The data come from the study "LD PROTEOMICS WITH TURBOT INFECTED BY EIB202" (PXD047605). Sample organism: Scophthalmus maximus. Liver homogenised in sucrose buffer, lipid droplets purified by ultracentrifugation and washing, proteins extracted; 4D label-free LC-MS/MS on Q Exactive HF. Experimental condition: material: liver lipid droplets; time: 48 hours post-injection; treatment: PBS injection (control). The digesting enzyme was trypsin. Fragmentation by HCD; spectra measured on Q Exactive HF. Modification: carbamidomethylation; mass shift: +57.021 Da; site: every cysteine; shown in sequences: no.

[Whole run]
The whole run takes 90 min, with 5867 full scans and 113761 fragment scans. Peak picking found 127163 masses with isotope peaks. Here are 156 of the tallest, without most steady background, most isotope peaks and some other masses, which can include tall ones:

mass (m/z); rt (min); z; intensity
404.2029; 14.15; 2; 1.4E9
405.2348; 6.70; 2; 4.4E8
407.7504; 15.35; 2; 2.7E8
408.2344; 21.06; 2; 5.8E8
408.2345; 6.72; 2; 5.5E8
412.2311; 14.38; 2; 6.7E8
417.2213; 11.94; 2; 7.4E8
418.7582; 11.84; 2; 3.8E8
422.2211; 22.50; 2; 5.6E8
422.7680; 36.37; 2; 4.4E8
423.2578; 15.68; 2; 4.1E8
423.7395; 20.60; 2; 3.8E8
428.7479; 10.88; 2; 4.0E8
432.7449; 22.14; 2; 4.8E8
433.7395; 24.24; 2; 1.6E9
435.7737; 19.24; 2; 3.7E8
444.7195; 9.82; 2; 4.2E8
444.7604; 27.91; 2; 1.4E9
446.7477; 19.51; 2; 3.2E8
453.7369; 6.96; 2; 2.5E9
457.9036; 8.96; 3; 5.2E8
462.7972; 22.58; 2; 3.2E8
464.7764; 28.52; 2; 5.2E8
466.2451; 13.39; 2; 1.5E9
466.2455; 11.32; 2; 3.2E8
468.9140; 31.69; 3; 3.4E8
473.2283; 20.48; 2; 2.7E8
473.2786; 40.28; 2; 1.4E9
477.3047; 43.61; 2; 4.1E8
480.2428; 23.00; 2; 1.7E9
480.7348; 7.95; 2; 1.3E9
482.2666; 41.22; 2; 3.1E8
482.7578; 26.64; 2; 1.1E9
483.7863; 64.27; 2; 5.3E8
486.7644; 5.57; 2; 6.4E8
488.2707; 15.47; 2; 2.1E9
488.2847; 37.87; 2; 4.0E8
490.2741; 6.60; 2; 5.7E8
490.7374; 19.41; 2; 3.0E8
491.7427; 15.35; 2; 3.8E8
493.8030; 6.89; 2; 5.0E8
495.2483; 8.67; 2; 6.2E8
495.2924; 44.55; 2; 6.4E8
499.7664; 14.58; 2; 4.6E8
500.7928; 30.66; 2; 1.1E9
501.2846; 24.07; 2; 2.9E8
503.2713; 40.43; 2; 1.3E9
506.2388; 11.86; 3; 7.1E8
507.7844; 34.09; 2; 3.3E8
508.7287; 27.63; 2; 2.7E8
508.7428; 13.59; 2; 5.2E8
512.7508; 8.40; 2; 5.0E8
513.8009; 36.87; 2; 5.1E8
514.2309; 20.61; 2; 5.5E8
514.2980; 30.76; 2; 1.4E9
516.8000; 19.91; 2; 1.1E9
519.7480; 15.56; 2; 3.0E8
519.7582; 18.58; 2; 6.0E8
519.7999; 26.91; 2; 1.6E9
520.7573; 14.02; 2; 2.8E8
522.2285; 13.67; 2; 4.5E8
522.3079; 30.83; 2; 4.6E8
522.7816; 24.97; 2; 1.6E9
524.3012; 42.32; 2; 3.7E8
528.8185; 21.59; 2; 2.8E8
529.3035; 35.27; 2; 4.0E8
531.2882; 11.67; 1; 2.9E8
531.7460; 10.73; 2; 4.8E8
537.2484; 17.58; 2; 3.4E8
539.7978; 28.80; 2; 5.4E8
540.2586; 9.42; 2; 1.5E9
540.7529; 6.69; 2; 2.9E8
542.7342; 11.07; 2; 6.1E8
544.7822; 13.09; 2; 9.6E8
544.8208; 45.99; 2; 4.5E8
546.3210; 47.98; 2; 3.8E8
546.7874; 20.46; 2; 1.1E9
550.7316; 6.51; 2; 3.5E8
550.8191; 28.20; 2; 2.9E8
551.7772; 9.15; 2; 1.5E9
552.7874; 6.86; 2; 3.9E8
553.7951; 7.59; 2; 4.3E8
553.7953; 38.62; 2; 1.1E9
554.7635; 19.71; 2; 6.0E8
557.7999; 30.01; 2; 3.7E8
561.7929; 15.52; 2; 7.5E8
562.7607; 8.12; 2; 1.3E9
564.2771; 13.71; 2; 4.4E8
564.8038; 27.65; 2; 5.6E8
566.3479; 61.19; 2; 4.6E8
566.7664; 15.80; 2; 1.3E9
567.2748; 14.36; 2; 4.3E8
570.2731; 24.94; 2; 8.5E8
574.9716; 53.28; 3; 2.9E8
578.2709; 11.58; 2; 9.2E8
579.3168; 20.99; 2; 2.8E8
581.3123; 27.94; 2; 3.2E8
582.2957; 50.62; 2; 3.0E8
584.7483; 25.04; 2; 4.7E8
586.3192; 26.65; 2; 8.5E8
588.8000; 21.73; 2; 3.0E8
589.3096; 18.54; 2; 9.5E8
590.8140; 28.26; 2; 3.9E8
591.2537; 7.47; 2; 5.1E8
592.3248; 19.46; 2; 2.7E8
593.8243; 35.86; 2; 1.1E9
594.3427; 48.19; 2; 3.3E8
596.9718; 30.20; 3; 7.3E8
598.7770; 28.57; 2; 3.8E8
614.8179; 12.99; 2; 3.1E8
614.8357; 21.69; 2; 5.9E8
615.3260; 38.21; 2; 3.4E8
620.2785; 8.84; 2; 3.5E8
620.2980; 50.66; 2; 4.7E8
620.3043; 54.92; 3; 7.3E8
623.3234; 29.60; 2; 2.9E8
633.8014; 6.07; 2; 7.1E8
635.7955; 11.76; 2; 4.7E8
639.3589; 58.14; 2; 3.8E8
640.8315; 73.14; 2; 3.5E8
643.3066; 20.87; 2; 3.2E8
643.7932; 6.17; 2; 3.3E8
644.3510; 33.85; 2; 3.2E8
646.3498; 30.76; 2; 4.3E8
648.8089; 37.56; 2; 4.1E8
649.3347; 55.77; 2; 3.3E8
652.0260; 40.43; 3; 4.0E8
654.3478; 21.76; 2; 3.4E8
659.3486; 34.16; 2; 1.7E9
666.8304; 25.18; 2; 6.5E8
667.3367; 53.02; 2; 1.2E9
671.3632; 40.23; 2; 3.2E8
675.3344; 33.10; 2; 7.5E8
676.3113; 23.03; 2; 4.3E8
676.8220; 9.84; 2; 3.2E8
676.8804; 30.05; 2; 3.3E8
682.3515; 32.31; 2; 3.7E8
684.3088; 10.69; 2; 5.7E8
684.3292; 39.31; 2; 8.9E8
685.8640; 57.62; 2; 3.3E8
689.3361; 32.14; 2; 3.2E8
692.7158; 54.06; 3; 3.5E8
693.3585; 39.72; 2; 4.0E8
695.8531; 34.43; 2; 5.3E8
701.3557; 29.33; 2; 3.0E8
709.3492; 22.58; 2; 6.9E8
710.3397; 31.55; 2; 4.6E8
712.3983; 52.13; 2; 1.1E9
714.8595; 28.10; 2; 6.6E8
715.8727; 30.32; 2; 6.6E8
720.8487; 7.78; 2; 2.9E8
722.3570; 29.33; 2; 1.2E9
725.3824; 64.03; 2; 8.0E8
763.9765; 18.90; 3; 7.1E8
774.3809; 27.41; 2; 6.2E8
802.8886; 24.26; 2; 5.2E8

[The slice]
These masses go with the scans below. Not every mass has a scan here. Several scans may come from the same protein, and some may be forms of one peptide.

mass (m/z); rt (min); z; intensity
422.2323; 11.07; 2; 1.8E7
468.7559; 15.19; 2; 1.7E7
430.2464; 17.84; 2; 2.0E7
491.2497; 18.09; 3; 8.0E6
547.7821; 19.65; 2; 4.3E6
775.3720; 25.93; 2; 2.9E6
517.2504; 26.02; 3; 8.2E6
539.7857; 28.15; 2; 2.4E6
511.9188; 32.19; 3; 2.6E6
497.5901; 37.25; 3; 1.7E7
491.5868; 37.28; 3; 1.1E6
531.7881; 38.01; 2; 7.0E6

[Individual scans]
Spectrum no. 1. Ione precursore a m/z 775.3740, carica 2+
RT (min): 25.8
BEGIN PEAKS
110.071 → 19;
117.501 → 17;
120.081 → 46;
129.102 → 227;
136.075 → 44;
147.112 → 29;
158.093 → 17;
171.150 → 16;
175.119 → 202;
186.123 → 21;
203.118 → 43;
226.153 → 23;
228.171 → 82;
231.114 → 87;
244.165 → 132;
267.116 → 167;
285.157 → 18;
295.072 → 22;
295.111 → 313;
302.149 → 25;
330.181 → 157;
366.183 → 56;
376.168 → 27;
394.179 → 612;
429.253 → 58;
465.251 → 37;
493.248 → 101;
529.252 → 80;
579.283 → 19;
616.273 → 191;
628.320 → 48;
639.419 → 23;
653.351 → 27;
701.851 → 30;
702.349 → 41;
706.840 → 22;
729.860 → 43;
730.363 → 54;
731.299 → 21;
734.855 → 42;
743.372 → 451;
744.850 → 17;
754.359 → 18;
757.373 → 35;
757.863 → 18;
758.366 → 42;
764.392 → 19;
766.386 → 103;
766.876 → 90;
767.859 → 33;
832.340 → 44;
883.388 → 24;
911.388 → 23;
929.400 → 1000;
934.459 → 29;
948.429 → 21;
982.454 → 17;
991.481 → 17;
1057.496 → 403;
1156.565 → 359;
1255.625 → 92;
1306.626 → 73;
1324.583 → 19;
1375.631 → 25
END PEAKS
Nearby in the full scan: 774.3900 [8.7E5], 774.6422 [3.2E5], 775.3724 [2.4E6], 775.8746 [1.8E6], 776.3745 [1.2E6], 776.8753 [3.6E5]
Proposed sequence: M(ox)FVVKPTDYYDR (0.99)
Peak annotations:
* 929.400 = y7
* 394.179 = b3
* 743.372 = precursor-CH4SO 2+
* 1057.496 = y8
* 1156.565 = y9
* 295.111 = b2
* 175.119 = y1
* 616.273 = y4
* 267.116 = a2
* 330.181 = b3-CH4SO
* 493.248 = b4
* 1255.625 = y10
* 231.114 = b2-CH4SO
* 228.171 = internal VK
* 529.252 = y8 2+
* 429.253 = b4-CH4SO
* 366.183 = a3
* 628.320 = y10 2+
* 120.081 = imm(F)
* 832.340 = y6
* 136.075 = imm(Y)
* 702.349 = y11 2+ M+1
* 465.251 = a4
* 701.851 = y11 2+
* 376.168 = b3-H2O
* 1375.631 = b11
* 911.388 = y7-H2O
* 226.153 = internal KP
* 731.299 = y5
* 158.093 = y1-NH3

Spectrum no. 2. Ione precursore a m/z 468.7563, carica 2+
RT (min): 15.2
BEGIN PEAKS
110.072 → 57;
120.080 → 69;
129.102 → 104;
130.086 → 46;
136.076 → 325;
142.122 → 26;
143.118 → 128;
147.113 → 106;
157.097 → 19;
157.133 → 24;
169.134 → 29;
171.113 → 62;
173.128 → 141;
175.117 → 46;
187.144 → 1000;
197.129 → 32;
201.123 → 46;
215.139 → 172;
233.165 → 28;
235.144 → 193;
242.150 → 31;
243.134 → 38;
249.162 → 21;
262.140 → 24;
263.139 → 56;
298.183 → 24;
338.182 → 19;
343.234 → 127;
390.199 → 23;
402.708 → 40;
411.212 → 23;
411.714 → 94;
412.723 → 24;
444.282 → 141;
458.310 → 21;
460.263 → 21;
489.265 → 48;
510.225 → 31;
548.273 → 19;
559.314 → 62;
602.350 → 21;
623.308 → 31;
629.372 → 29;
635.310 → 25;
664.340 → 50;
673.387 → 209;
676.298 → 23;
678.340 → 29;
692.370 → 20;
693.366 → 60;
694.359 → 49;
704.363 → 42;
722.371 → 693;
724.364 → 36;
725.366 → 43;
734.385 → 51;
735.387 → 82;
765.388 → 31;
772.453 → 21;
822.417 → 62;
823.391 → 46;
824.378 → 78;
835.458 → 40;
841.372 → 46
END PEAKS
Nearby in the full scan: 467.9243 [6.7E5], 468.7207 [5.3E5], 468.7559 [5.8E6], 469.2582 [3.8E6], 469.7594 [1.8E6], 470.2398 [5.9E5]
Proposed sequence: TIYDTPVK (0.98)
Peak annotations:
* 187.144 = a2
* 722.371 = y6
* 136.076 = imm(Y)
* 215.139 = b2
* 444.282 = y4
* 343.234 = y3
* 147.113 = y1
* 129.102 = y1-H2O
* 559.314 = y5
* 130.086 = y1-NH3
* 704.363 = y6-H2O
* 835.458 = y7
* 197.129 = b2-H2O
Likely also present: YVAIVQDK [z=2] - y2 262.140, b2 263.139, y3 390.199, y4 489.265, y5 602.350, y6 673.387, y7 772.453

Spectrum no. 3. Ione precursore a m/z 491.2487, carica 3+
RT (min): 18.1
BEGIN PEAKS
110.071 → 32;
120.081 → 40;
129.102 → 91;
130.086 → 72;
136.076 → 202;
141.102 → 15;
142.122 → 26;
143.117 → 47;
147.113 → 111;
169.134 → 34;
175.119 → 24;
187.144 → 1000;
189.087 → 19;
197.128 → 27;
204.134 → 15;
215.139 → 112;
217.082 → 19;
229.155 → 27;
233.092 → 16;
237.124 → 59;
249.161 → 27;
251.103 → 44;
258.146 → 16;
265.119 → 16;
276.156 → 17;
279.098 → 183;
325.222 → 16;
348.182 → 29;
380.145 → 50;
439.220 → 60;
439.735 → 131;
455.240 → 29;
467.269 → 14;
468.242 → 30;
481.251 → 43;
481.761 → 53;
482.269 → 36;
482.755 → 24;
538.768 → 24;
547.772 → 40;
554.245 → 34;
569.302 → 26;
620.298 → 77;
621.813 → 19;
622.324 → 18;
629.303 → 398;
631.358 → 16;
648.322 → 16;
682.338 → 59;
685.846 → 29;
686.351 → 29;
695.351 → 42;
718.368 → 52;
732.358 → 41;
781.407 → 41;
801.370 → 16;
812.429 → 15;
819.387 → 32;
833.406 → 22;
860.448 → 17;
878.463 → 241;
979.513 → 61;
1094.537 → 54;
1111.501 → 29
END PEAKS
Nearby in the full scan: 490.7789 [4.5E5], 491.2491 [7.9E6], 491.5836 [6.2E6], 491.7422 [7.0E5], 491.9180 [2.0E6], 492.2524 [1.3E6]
Compared with scan 2, the neutral mass is about 535.23 Da heavier. Recurring here: that scan's b2 and y1. Shifted by that mass: that scan's y3 to 878.463 (y7 here), y4 to 979.513 (y8 here), y5 to 1094.537 (y9 here).
Proposed sequence: TIYDTPVKDYEK (0.99)
Peak annotations:
* 187.144 = a2
* 629.303 = y10 2+
* 878.463 = y7
* 136.076 = imm(Y)
* 279.098 = internal YD
* 439.735 = y7 2+
* 215.139 = b2
* 147.113 = y1
* 129.102 = y1-H2O
* 620.298 = y10-H2O 2+
* 130.086 = y1-NH3
* 979.513 = y8
* 439.220 = y3
* 682.338 = y5
* 1094.537 = y9
* 380.145 = internal YDT
* 251.103 = internal YD-CO
* 481.251 = y8-H2O 2+
* 732.358 = internal PVKDYE
* 781.407 = y6
* 547.772 = y9 2+
* 554.245 = y4
* 686.351 = y11 2+ M+1
* 685.846 = y11 2+
* 197.128 = b2-H2O
* 538.768 = y9-H2O 2+
* 189.087 = internal DT-CO
* 217.082 = internal DT
* 276.156 = y2
* 860.448 = y7-H2O
* 325.222 = internal PVK
* 258.146 = y2-H2O

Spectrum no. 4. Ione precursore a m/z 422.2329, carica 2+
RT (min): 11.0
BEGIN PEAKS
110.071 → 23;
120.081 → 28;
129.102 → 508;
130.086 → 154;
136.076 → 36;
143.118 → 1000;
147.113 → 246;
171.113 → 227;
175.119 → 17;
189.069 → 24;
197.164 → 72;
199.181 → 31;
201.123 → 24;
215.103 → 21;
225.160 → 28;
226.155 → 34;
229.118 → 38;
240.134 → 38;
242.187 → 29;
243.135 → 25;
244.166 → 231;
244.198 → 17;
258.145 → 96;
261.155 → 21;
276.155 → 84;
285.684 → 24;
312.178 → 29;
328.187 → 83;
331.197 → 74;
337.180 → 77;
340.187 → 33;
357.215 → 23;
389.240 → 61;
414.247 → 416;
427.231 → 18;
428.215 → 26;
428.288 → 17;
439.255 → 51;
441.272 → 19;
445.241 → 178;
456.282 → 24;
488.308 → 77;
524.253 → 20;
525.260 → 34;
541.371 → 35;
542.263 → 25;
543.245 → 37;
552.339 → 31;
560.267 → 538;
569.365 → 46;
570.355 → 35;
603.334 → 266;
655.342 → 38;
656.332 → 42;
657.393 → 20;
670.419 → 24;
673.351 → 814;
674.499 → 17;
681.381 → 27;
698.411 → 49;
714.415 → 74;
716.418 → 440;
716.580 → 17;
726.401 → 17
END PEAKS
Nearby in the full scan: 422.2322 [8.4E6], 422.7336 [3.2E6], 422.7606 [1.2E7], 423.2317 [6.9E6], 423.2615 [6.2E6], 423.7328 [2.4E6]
Proposed sequence: GLIDNSPK (0.99)
Peak annotations:
* 143.118 = a2
* 673.351 = y6
* 560.267 = y5
* 129.102 = y1-H2O
* 147.113 = y1
* 244.166 = y2
* 171.113 = b2
* 445.241 = y4
* 130.086 = y1-NH3
* 337.180 = y6 2+
* 331.197 = y3
* 655.342 = y6-H2O
* 229.118 = internal ID
* 543.245 = y5-NH3
* 226.155 = y2-H2O
* 428.215 = y4-NH3
* 542.263 = y5-H2O
* 201.123 = internal ID-CO
* 427.231 = y4-H2O

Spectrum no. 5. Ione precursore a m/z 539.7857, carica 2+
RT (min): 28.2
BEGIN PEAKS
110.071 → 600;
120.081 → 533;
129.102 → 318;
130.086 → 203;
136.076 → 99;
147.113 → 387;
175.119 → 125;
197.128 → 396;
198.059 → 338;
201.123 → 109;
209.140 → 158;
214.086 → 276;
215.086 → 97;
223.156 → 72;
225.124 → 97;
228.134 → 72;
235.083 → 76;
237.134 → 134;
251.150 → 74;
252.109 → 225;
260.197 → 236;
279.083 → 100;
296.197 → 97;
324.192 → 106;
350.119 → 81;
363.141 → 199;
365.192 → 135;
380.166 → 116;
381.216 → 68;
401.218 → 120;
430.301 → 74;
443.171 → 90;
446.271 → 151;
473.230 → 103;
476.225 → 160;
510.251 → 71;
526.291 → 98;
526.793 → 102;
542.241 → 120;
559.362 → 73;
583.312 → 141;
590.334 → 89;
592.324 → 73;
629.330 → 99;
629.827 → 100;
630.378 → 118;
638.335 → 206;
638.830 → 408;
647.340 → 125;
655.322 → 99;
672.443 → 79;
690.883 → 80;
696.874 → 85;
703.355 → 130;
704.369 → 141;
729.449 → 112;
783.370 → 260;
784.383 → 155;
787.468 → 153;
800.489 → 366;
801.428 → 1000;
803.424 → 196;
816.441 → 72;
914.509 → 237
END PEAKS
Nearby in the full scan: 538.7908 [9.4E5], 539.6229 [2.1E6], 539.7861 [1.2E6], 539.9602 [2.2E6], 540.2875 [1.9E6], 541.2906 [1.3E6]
Proposed sequence: M(ox)MAVIQIEK (0.55); alternatively MM(ox)AVIQIEK (0.40)
Peak annotations under the best match:
* 147.113 = y1
* 800.489 = y7
* 129.102 = y1-H2O
* 914.509 = y8-NH3
* 130.086 = y1-NH3
* 630.378 = y5
* 729.449 = y6
* 279.083 = b2
* 215.086 = b2-CH4SO
* 350.119 = b3

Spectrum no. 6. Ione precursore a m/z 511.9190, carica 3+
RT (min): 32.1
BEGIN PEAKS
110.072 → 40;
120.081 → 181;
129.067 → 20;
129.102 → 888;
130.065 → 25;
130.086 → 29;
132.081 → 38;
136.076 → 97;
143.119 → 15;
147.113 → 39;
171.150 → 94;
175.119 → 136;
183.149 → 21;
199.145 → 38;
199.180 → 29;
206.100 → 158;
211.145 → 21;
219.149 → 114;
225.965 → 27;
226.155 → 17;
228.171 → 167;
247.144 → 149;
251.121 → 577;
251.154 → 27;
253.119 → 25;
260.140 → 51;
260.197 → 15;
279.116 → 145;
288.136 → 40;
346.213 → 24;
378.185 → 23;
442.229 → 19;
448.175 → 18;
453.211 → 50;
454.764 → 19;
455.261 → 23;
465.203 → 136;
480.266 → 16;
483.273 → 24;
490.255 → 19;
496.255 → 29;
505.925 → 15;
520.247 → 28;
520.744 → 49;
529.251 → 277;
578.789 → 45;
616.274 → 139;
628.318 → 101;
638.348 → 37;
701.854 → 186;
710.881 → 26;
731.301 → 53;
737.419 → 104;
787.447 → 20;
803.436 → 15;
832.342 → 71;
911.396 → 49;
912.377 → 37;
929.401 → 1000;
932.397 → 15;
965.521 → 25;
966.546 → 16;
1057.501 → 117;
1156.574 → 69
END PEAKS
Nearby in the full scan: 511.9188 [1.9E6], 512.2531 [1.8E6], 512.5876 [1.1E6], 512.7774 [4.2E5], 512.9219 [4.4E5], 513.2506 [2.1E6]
Relative to scan 1, this peptide measures about 16.00 Da lighter. Shared peaks include scan 1's y5, y6, y7, y8, y8 2+, y9, y10 2+ and y11 2+. Moved by the same mass: scan 1's b2 to 279.116, b3 to 378.185.
Proposed sequence: MFVVKPTDYYDR (0.99)
Peak annotations:
* 929.401 = y7
* 251.121 = a2
* 529.251 = y8 2+
* 701.854 = y11 2+
* 120.081 = imm(F)
* 228.171 = internal VK
* 247.144 = internal FV
* 279.116 = b2
* 616.274 = y4
* 465.203 = y7 2+
* 175.119 = y1
* 1057.501 = y8
* 219.149 = internal FV-CO
* 628.318 = y10 2+
* 136.076 = imm(Y)
* 171.150 = internal VV-CO
* 832.342 = y6
* 1156.574 = y9
* 731.301 = y5
* 453.211 = y3
* 520.744 = y8-NH3 2+
* 911.396 = y7-H2O
* 578.789 = y9 2+
* 199.145 = internal VV
* 912.377 = y7-NH3
* 520.247 = y8-H2O 2+
* 346.213 = internal FVV
* 378.185 = b3
* 442.229 = internal KPTD
* 226.155 = internal KP

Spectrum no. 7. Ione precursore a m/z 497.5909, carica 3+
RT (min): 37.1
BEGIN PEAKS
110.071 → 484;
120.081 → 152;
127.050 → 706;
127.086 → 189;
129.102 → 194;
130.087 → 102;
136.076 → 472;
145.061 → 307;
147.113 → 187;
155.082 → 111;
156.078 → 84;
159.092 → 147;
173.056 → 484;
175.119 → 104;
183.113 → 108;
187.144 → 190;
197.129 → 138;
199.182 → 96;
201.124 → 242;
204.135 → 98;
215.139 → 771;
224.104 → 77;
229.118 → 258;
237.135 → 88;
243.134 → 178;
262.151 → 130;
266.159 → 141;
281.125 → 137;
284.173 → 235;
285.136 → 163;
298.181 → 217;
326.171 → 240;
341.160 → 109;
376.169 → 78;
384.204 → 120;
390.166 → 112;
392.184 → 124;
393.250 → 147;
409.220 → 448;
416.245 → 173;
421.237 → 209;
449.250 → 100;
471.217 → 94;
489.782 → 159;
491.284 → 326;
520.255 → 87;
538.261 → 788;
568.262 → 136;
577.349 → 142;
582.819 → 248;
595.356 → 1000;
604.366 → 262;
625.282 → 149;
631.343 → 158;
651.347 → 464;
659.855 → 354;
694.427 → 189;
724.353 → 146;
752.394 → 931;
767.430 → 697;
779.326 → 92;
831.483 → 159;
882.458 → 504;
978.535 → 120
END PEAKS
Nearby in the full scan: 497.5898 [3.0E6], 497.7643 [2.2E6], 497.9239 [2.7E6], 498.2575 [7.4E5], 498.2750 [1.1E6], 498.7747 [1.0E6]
Proposed sequence: GDGPWFHVPTIHK (0.99)
Peak annotations:
* 595.356 = y5
* 173.056 = b2
* 110.071 = imm(H)
* 651.347 = y11-NH3 2+
* 659.855 = y11 2+
* 145.061 = a2
* 582.819 = y9 2+
* 284.173 = y2
* 298.181 = y5 2+
* 129.102 = y1-H2O
* 694.427 = y6
* 147.113 = y1
* 416.245 = y7 2+
* 489.782 = y8 2+
* 831.483 = y7
* 631.343 = y10 2+
* 120.081 = imm(F)
* 159.092 = imm(W)
* 577.349 = y5-H2O
* 266.159 = y2-H2O
* 568.262 = internal PWFH
* 384.204 = internal FHV
* 390.166 = b7-H2O 2+
* 341.160 = internal GPW
* 130.087 = y1-NH3
* 449.250 = internal PTIH
* 471.217 = internal WFH
* 779.326 = b7-H2O

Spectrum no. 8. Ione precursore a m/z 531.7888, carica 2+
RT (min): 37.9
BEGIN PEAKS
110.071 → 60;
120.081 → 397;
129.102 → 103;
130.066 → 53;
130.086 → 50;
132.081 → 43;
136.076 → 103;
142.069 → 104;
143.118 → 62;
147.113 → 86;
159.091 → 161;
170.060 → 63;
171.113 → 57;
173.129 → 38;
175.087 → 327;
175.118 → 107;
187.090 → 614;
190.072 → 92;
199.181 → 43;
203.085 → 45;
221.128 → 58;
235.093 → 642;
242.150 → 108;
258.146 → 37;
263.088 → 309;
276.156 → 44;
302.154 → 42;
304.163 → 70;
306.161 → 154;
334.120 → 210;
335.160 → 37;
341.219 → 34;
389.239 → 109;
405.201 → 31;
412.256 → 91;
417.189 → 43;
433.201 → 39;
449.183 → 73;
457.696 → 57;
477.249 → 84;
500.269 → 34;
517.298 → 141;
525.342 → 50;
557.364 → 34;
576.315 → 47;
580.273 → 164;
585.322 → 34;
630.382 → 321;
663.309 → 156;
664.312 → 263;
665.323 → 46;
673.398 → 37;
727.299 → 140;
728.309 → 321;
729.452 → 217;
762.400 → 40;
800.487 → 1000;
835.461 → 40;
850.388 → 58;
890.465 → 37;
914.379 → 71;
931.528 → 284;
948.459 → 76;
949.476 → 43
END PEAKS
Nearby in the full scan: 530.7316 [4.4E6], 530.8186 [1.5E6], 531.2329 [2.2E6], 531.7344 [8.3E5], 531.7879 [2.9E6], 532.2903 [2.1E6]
Proposed sequence: MMAVIQIEK (0.99)
Peak annotations:
* 800.487 = y7
* 235.093 = a2
* 630.382 = y5
* 263.088 = b2
* 931.528 = y8
* 729.452 = y6
* 517.298 = y4
* 389.239 = y3
* 242.150 = internal IQ
* 129.102 = y1-H2O
* 412.256 = internal AVIQ
* 147.113 = y1
* 130.086 = y1-NH3
* 203.085 = internal MA
* 276.156 = y2
* 302.154 = internal MAV
* 258.146 = y2-H2O
* 500.269 = y4-NH3
* 341.219 = internal VIQ
Likely also present: LGEWVGLCK [z=2] - b2 171.113, y4 477.249, y5 576.315, y6 762.400, y8 948.459

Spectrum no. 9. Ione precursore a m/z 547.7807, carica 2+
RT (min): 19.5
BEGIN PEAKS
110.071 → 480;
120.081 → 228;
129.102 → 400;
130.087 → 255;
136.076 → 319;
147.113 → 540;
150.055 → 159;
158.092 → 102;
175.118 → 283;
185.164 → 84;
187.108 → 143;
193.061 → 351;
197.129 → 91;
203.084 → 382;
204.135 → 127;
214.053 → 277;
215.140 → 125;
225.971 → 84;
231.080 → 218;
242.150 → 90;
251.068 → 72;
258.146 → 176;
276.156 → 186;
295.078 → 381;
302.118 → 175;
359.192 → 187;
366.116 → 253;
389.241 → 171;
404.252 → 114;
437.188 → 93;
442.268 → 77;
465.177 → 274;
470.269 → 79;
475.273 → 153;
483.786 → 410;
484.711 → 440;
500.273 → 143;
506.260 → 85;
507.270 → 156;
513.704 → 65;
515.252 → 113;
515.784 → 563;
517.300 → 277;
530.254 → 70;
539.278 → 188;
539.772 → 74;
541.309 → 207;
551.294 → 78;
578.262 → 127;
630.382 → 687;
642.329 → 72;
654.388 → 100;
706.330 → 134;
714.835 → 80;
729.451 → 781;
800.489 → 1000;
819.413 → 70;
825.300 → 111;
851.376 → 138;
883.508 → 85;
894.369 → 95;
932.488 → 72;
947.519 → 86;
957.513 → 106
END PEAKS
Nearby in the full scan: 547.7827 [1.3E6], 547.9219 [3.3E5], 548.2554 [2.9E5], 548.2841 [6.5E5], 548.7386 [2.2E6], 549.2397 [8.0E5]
Compared with scan 8, this peptide measures about 31.98 Da heavier. The peaks in common include scan 8's y1, y2, y3, y4, y5, y6 and y7. Shifted by that mass: scan 8's b2 to 295.078.
Proposed sequence: M(ox)M(ox)AVIQIEK (0.99)
Peak annotations:
* 800.489 = y7
* 729.451 = y6
* 630.382 = y5
* 515.784 = precursor-CH4SO 2+
* 147.113 = y1
* 129.102 = y1-H2O
* 295.078 = b2
* 517.300 = y4
* 465.177 = b4
* 130.087 = y1-NH3
* 366.116 = b3
* 231.080 = b2-CH4SO
* 539.278 = precursor-NH3 2+
* 276.156 = y2
* 258.146 = y2-H2O
* 302.118 = b3-CH4SO
* 389.241 = y3
* 500.273 = y4-NH3
* 706.330 = b6
* 578.262 = b5
* 437.188 = a4
* 242.150 = internal IQ
* 947.519 = y8
* 642.329 = b6-CH4SO
* 819.413 = b7

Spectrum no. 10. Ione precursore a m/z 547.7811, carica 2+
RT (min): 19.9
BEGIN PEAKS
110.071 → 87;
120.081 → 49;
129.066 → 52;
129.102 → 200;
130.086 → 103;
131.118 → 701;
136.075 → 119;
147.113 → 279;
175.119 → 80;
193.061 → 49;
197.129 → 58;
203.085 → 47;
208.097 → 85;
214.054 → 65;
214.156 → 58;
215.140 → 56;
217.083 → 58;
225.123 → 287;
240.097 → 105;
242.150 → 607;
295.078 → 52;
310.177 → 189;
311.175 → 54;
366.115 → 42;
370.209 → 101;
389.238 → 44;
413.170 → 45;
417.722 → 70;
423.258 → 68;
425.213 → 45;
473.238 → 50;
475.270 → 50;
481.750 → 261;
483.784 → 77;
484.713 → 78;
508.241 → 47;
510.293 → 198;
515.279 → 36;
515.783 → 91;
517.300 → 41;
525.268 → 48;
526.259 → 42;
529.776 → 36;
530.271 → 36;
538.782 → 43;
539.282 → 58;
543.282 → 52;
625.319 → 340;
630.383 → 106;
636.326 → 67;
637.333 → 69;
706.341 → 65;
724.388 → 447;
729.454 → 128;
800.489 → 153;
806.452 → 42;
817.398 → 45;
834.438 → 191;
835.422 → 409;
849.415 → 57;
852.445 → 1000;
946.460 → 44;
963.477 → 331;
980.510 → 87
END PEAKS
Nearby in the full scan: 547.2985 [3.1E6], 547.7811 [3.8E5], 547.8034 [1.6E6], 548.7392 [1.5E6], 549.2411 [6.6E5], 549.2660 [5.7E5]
Same precursor as scan 9 and at about the same time. Recurring here: that scan's b2, b3, y1, y3, y4, y5, y6 and y7.
Proposed sequence: M(ox)M(ox)AVIQIEK (0.90)
Peak annotations:
* 147.113 = y1
* 129.102 = y1-H2O
* 800.489 = y7
* 729.454 = y6
* 630.383 = y5
* 130.086 = y1-NH3
* 515.783 = precursor-CH4SO 2+
* 539.282 = precursor-H2O 2+ M+1
* 295.078 = b2
* 389.238 = y3
* 538.782 = precursor-H2O 2+
* 366.115 = b3
* 517.300 = y4
Likely also present: LQQVDSLYK [z=2] - b2 242.150, y2 310.177, b3 370.209, y3 423.258, y4 510.293, y5 625.319, y6 724.388, y7 852.445, y8 980.510

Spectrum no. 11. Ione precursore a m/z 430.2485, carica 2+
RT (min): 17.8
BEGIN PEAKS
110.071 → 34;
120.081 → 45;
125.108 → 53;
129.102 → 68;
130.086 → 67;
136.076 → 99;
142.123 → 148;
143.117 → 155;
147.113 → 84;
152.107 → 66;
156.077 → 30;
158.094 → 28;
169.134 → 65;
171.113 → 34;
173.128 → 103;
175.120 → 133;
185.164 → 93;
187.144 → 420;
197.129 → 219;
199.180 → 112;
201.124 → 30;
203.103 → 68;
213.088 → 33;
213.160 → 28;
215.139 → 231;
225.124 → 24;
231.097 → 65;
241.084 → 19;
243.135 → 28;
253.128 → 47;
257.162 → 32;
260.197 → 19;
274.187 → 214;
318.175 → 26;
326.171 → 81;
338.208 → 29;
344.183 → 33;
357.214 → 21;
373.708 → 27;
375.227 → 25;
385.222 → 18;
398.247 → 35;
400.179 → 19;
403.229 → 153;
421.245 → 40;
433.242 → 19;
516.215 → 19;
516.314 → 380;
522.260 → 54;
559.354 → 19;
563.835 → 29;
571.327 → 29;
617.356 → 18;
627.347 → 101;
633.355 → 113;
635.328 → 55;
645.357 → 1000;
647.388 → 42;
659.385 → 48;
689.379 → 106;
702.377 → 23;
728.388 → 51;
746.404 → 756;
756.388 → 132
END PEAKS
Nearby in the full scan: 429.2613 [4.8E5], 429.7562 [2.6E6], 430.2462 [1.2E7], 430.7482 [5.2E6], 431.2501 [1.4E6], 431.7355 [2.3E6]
Proposed sequence: LTELEVR (0.98)
Peak annotations:
* 645.357 = y5
* 746.404 = y6
* 187.144 = a2
* 516.314 = y4
* 215.139 = b2
* 197.129 = b2-H2O
* 274.187 = y2
* 403.229 = y3
* 175.120 = y1
* 627.347 = y5-H2O
* 326.171 = b3-H2O
* 203.103 = internal TE-CO
* 231.097 = internal TE
* 728.388 = y6-H2O
* 421.245 = precursor-H2O 2+
* 344.183 = b3
* 213.088 = internal TE-H2O
* 257.162 = y2-NH3
* 243.135 = internal EL
* 158.094 = y1-NH3
* 373.708 = y6 2+
* 225.124 = internal EL-H2O
* 385.222 = y3-H2O

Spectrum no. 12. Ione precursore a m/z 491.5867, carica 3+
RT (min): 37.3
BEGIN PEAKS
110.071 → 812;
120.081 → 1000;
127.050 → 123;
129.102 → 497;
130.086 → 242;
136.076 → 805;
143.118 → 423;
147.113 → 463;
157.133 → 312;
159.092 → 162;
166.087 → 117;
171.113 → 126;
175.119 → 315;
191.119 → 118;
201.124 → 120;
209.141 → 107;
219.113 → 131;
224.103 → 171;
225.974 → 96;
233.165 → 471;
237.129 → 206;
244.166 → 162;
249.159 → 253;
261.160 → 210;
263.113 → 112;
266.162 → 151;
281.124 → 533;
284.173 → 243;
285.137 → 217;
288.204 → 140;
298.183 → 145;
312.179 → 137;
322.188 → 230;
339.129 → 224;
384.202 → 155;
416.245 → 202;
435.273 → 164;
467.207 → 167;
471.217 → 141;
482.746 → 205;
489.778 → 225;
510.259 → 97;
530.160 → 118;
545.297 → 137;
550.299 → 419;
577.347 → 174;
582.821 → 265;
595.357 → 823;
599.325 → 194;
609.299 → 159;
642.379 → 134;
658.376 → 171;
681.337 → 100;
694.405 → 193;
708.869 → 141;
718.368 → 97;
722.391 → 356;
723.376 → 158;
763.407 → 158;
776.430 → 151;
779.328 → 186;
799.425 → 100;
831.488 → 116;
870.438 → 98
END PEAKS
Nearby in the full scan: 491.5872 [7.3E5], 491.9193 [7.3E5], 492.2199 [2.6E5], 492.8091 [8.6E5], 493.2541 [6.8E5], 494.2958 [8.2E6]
Compared with scan 7, the neutral mass is about 18.01 Da lighter. Shared peaks include scan 7's y1, y2, y5, y5 2+, y7, y7 2+, y8 2+ and y9 2+.
Proposed sequence: GD(-h2o)GPWFHVPTIHK (0.85)
Peak annotations:
* 120.081 = imm(F)
* 595.357 = y5
* 110.071 = imm(H)
* 129.102 = y1-H2O
* 147.113 = y1
* 582.821 = y9 2+
* 284.173 = y2
* 130.086 = y1-NH3
* 489.778 = y8 2+
* 416.245 = y7 2+
* 779.328 = b7
* 577.347 = y5-H2O
* 159.092 = imm(W)
* 384.202 = internal FHV
* 266.162 = y2-H2O
* 298.183 = y5 2+
* 471.217 = internal WFH
* 127.050 = a2
* 831.488 = y7

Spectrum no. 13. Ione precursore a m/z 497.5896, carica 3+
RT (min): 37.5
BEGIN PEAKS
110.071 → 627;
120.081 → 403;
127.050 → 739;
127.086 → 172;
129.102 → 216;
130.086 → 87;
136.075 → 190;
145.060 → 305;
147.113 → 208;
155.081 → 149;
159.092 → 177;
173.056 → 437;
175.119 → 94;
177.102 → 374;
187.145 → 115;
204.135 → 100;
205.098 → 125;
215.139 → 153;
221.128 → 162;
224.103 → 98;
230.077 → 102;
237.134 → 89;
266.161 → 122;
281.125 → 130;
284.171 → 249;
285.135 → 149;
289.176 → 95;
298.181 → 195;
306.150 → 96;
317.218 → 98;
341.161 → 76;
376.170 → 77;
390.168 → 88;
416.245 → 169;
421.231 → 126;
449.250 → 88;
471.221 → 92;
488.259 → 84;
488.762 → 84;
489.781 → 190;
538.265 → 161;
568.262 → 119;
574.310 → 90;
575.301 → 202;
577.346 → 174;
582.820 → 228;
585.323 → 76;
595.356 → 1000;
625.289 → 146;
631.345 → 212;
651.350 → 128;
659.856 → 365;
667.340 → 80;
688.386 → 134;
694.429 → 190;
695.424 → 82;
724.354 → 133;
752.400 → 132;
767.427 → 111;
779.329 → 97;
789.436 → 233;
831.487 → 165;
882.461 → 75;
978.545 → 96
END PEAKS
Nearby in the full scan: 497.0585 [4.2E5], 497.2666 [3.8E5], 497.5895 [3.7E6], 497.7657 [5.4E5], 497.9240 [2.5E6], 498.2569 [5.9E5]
Same precursor as scan 7 and at about the same time. Recurring here: that scan's y5 2+, y6, y7, y7 2+, y8 2+, y9 2+, y10 2+ and y11 2+.
Proposed sequence: GDGPWFHVPTIHK (0.99)
Peak annotations:
* 595.356 = y5
* 110.071 = imm(H)
* 173.056 = b2
* 120.081 = imm(F)
* 659.856 = y11 2+
* 145.060 = a2
* 284.171 = y2
* 582.820 = y9 2+
* 129.102 = y1-H2O
* 631.345 = y10 2+
* 147.113 = y1
* 298.181 = y5 2+
* 694.429 = y6
* 489.781 = y8 2+
* 159.092 = imm(W)
* 577.346 = y5-H2O
* 127.086 = internal GP-CO
* 416.245 = y7 2+
* 831.487 = y7
* 215.139 = internal TI
* 155.081 = internal GP
* 285.135 = internal FH
* 421.231 = y10 3+
* 266.161 = y2-H2O
* 187.145 = internal TI-CO
* 230.077 = b3
* 779.329 = b7-H2O
* 978.545 = y8
* 289.176 = y5-H2O 2+
* 574.310 = y9-NH3 2+
* 237.134 = internal HV
* 390.168 = b7-H2O 2+
* 449.250 = internal PTIH
* 130.086 = y1-NH3
* 341.161 = internal GPW

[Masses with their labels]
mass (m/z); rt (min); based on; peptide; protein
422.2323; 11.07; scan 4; GLIDNSPK; NADH dehydrogenase [ubiquinone] 1 beta subcomplex subunit 5, mitochondrial (A0A2U9C2N0)
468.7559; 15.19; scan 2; TIYDTPVK; NADH dehydrogenase [ubiquinone] 1 beta subcomplex subunit 5, mitochondrial (A0A2U9C2N0)
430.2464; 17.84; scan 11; LTELEVR; NADH dehydrogenase [ubiquinone] 1 beta subcomplex subunit 5, mitochondrial (A0A2U9C2N0)
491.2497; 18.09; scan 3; TIYDTPVKDYEK; NADH dehydrogenase [ubiquinone] 1 beta subcomplex subunit 5, mitochondrial (A0A2U9C2N0)
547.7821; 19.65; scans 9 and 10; M(ox)M(ox)AVIQIEK; NADH dehydrogenase [ubiquinone] 1 beta subcomplex subunit 5, mitochondrial (A0A2U9C2N0)
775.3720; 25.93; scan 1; M(ox)FVVKPTDYYDR; NADH dehydrogenase [ubiquinone] 1 beta subcomplex subunit 5, mitochondrial (A0A2U9C2N0)
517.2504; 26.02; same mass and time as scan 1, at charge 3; M(ox)FVVKPTDYYDR; NADH dehydrogenase [ubiquinone] 1 beta subcomplex subunit 5, mitochondrial (A0A2U9C2N0)
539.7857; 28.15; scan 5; M(ox)MAVIQIEK (site uncertain); NADH dehydrogenase [ubiquinone] 1 beta subcomplex subunit 5, mitochondrial (A0A2U9C2N0)
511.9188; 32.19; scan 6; MFVVKPTDYYDR; NADH dehydrogenase [ubiquinone] 1 beta subcomplex subunit 5, mitochondrial (A0A2U9C2N0)
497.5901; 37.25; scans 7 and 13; GDGPWFHVPTIHK; NADH dehydrogenase [ubiquinone] 1 beta subcomplex subunit 5, mitochondrial (A0A2U9C2N0)
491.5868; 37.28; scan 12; GD(-h2o)GPWFHVPTIHK; NADH dehydrogenase [ubiquinone] 1 beta subcomplex subunit 5, mitochondrial (A0A2U9C2N0)
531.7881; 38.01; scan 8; MMAVIQIEK; NADH dehydrogenase [ubiquinone] 1 beta subcomplex subunit 5, mitochondrial (A0A2U9C2N0)

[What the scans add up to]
- Scans 1, 2, 3, 4, 5, 6, 7, 8, 9, 10, 11, 12 and 13: 7 peptides of NADH dehydrogenase [ubiquinone] 1 beta subcomplex subunit 5, mitochondrial (SMAX5B_022526, A0A2U9C2N0). These scans cover residues 91-102, 161-181, 188-194 and 201-221 of its 226 residues.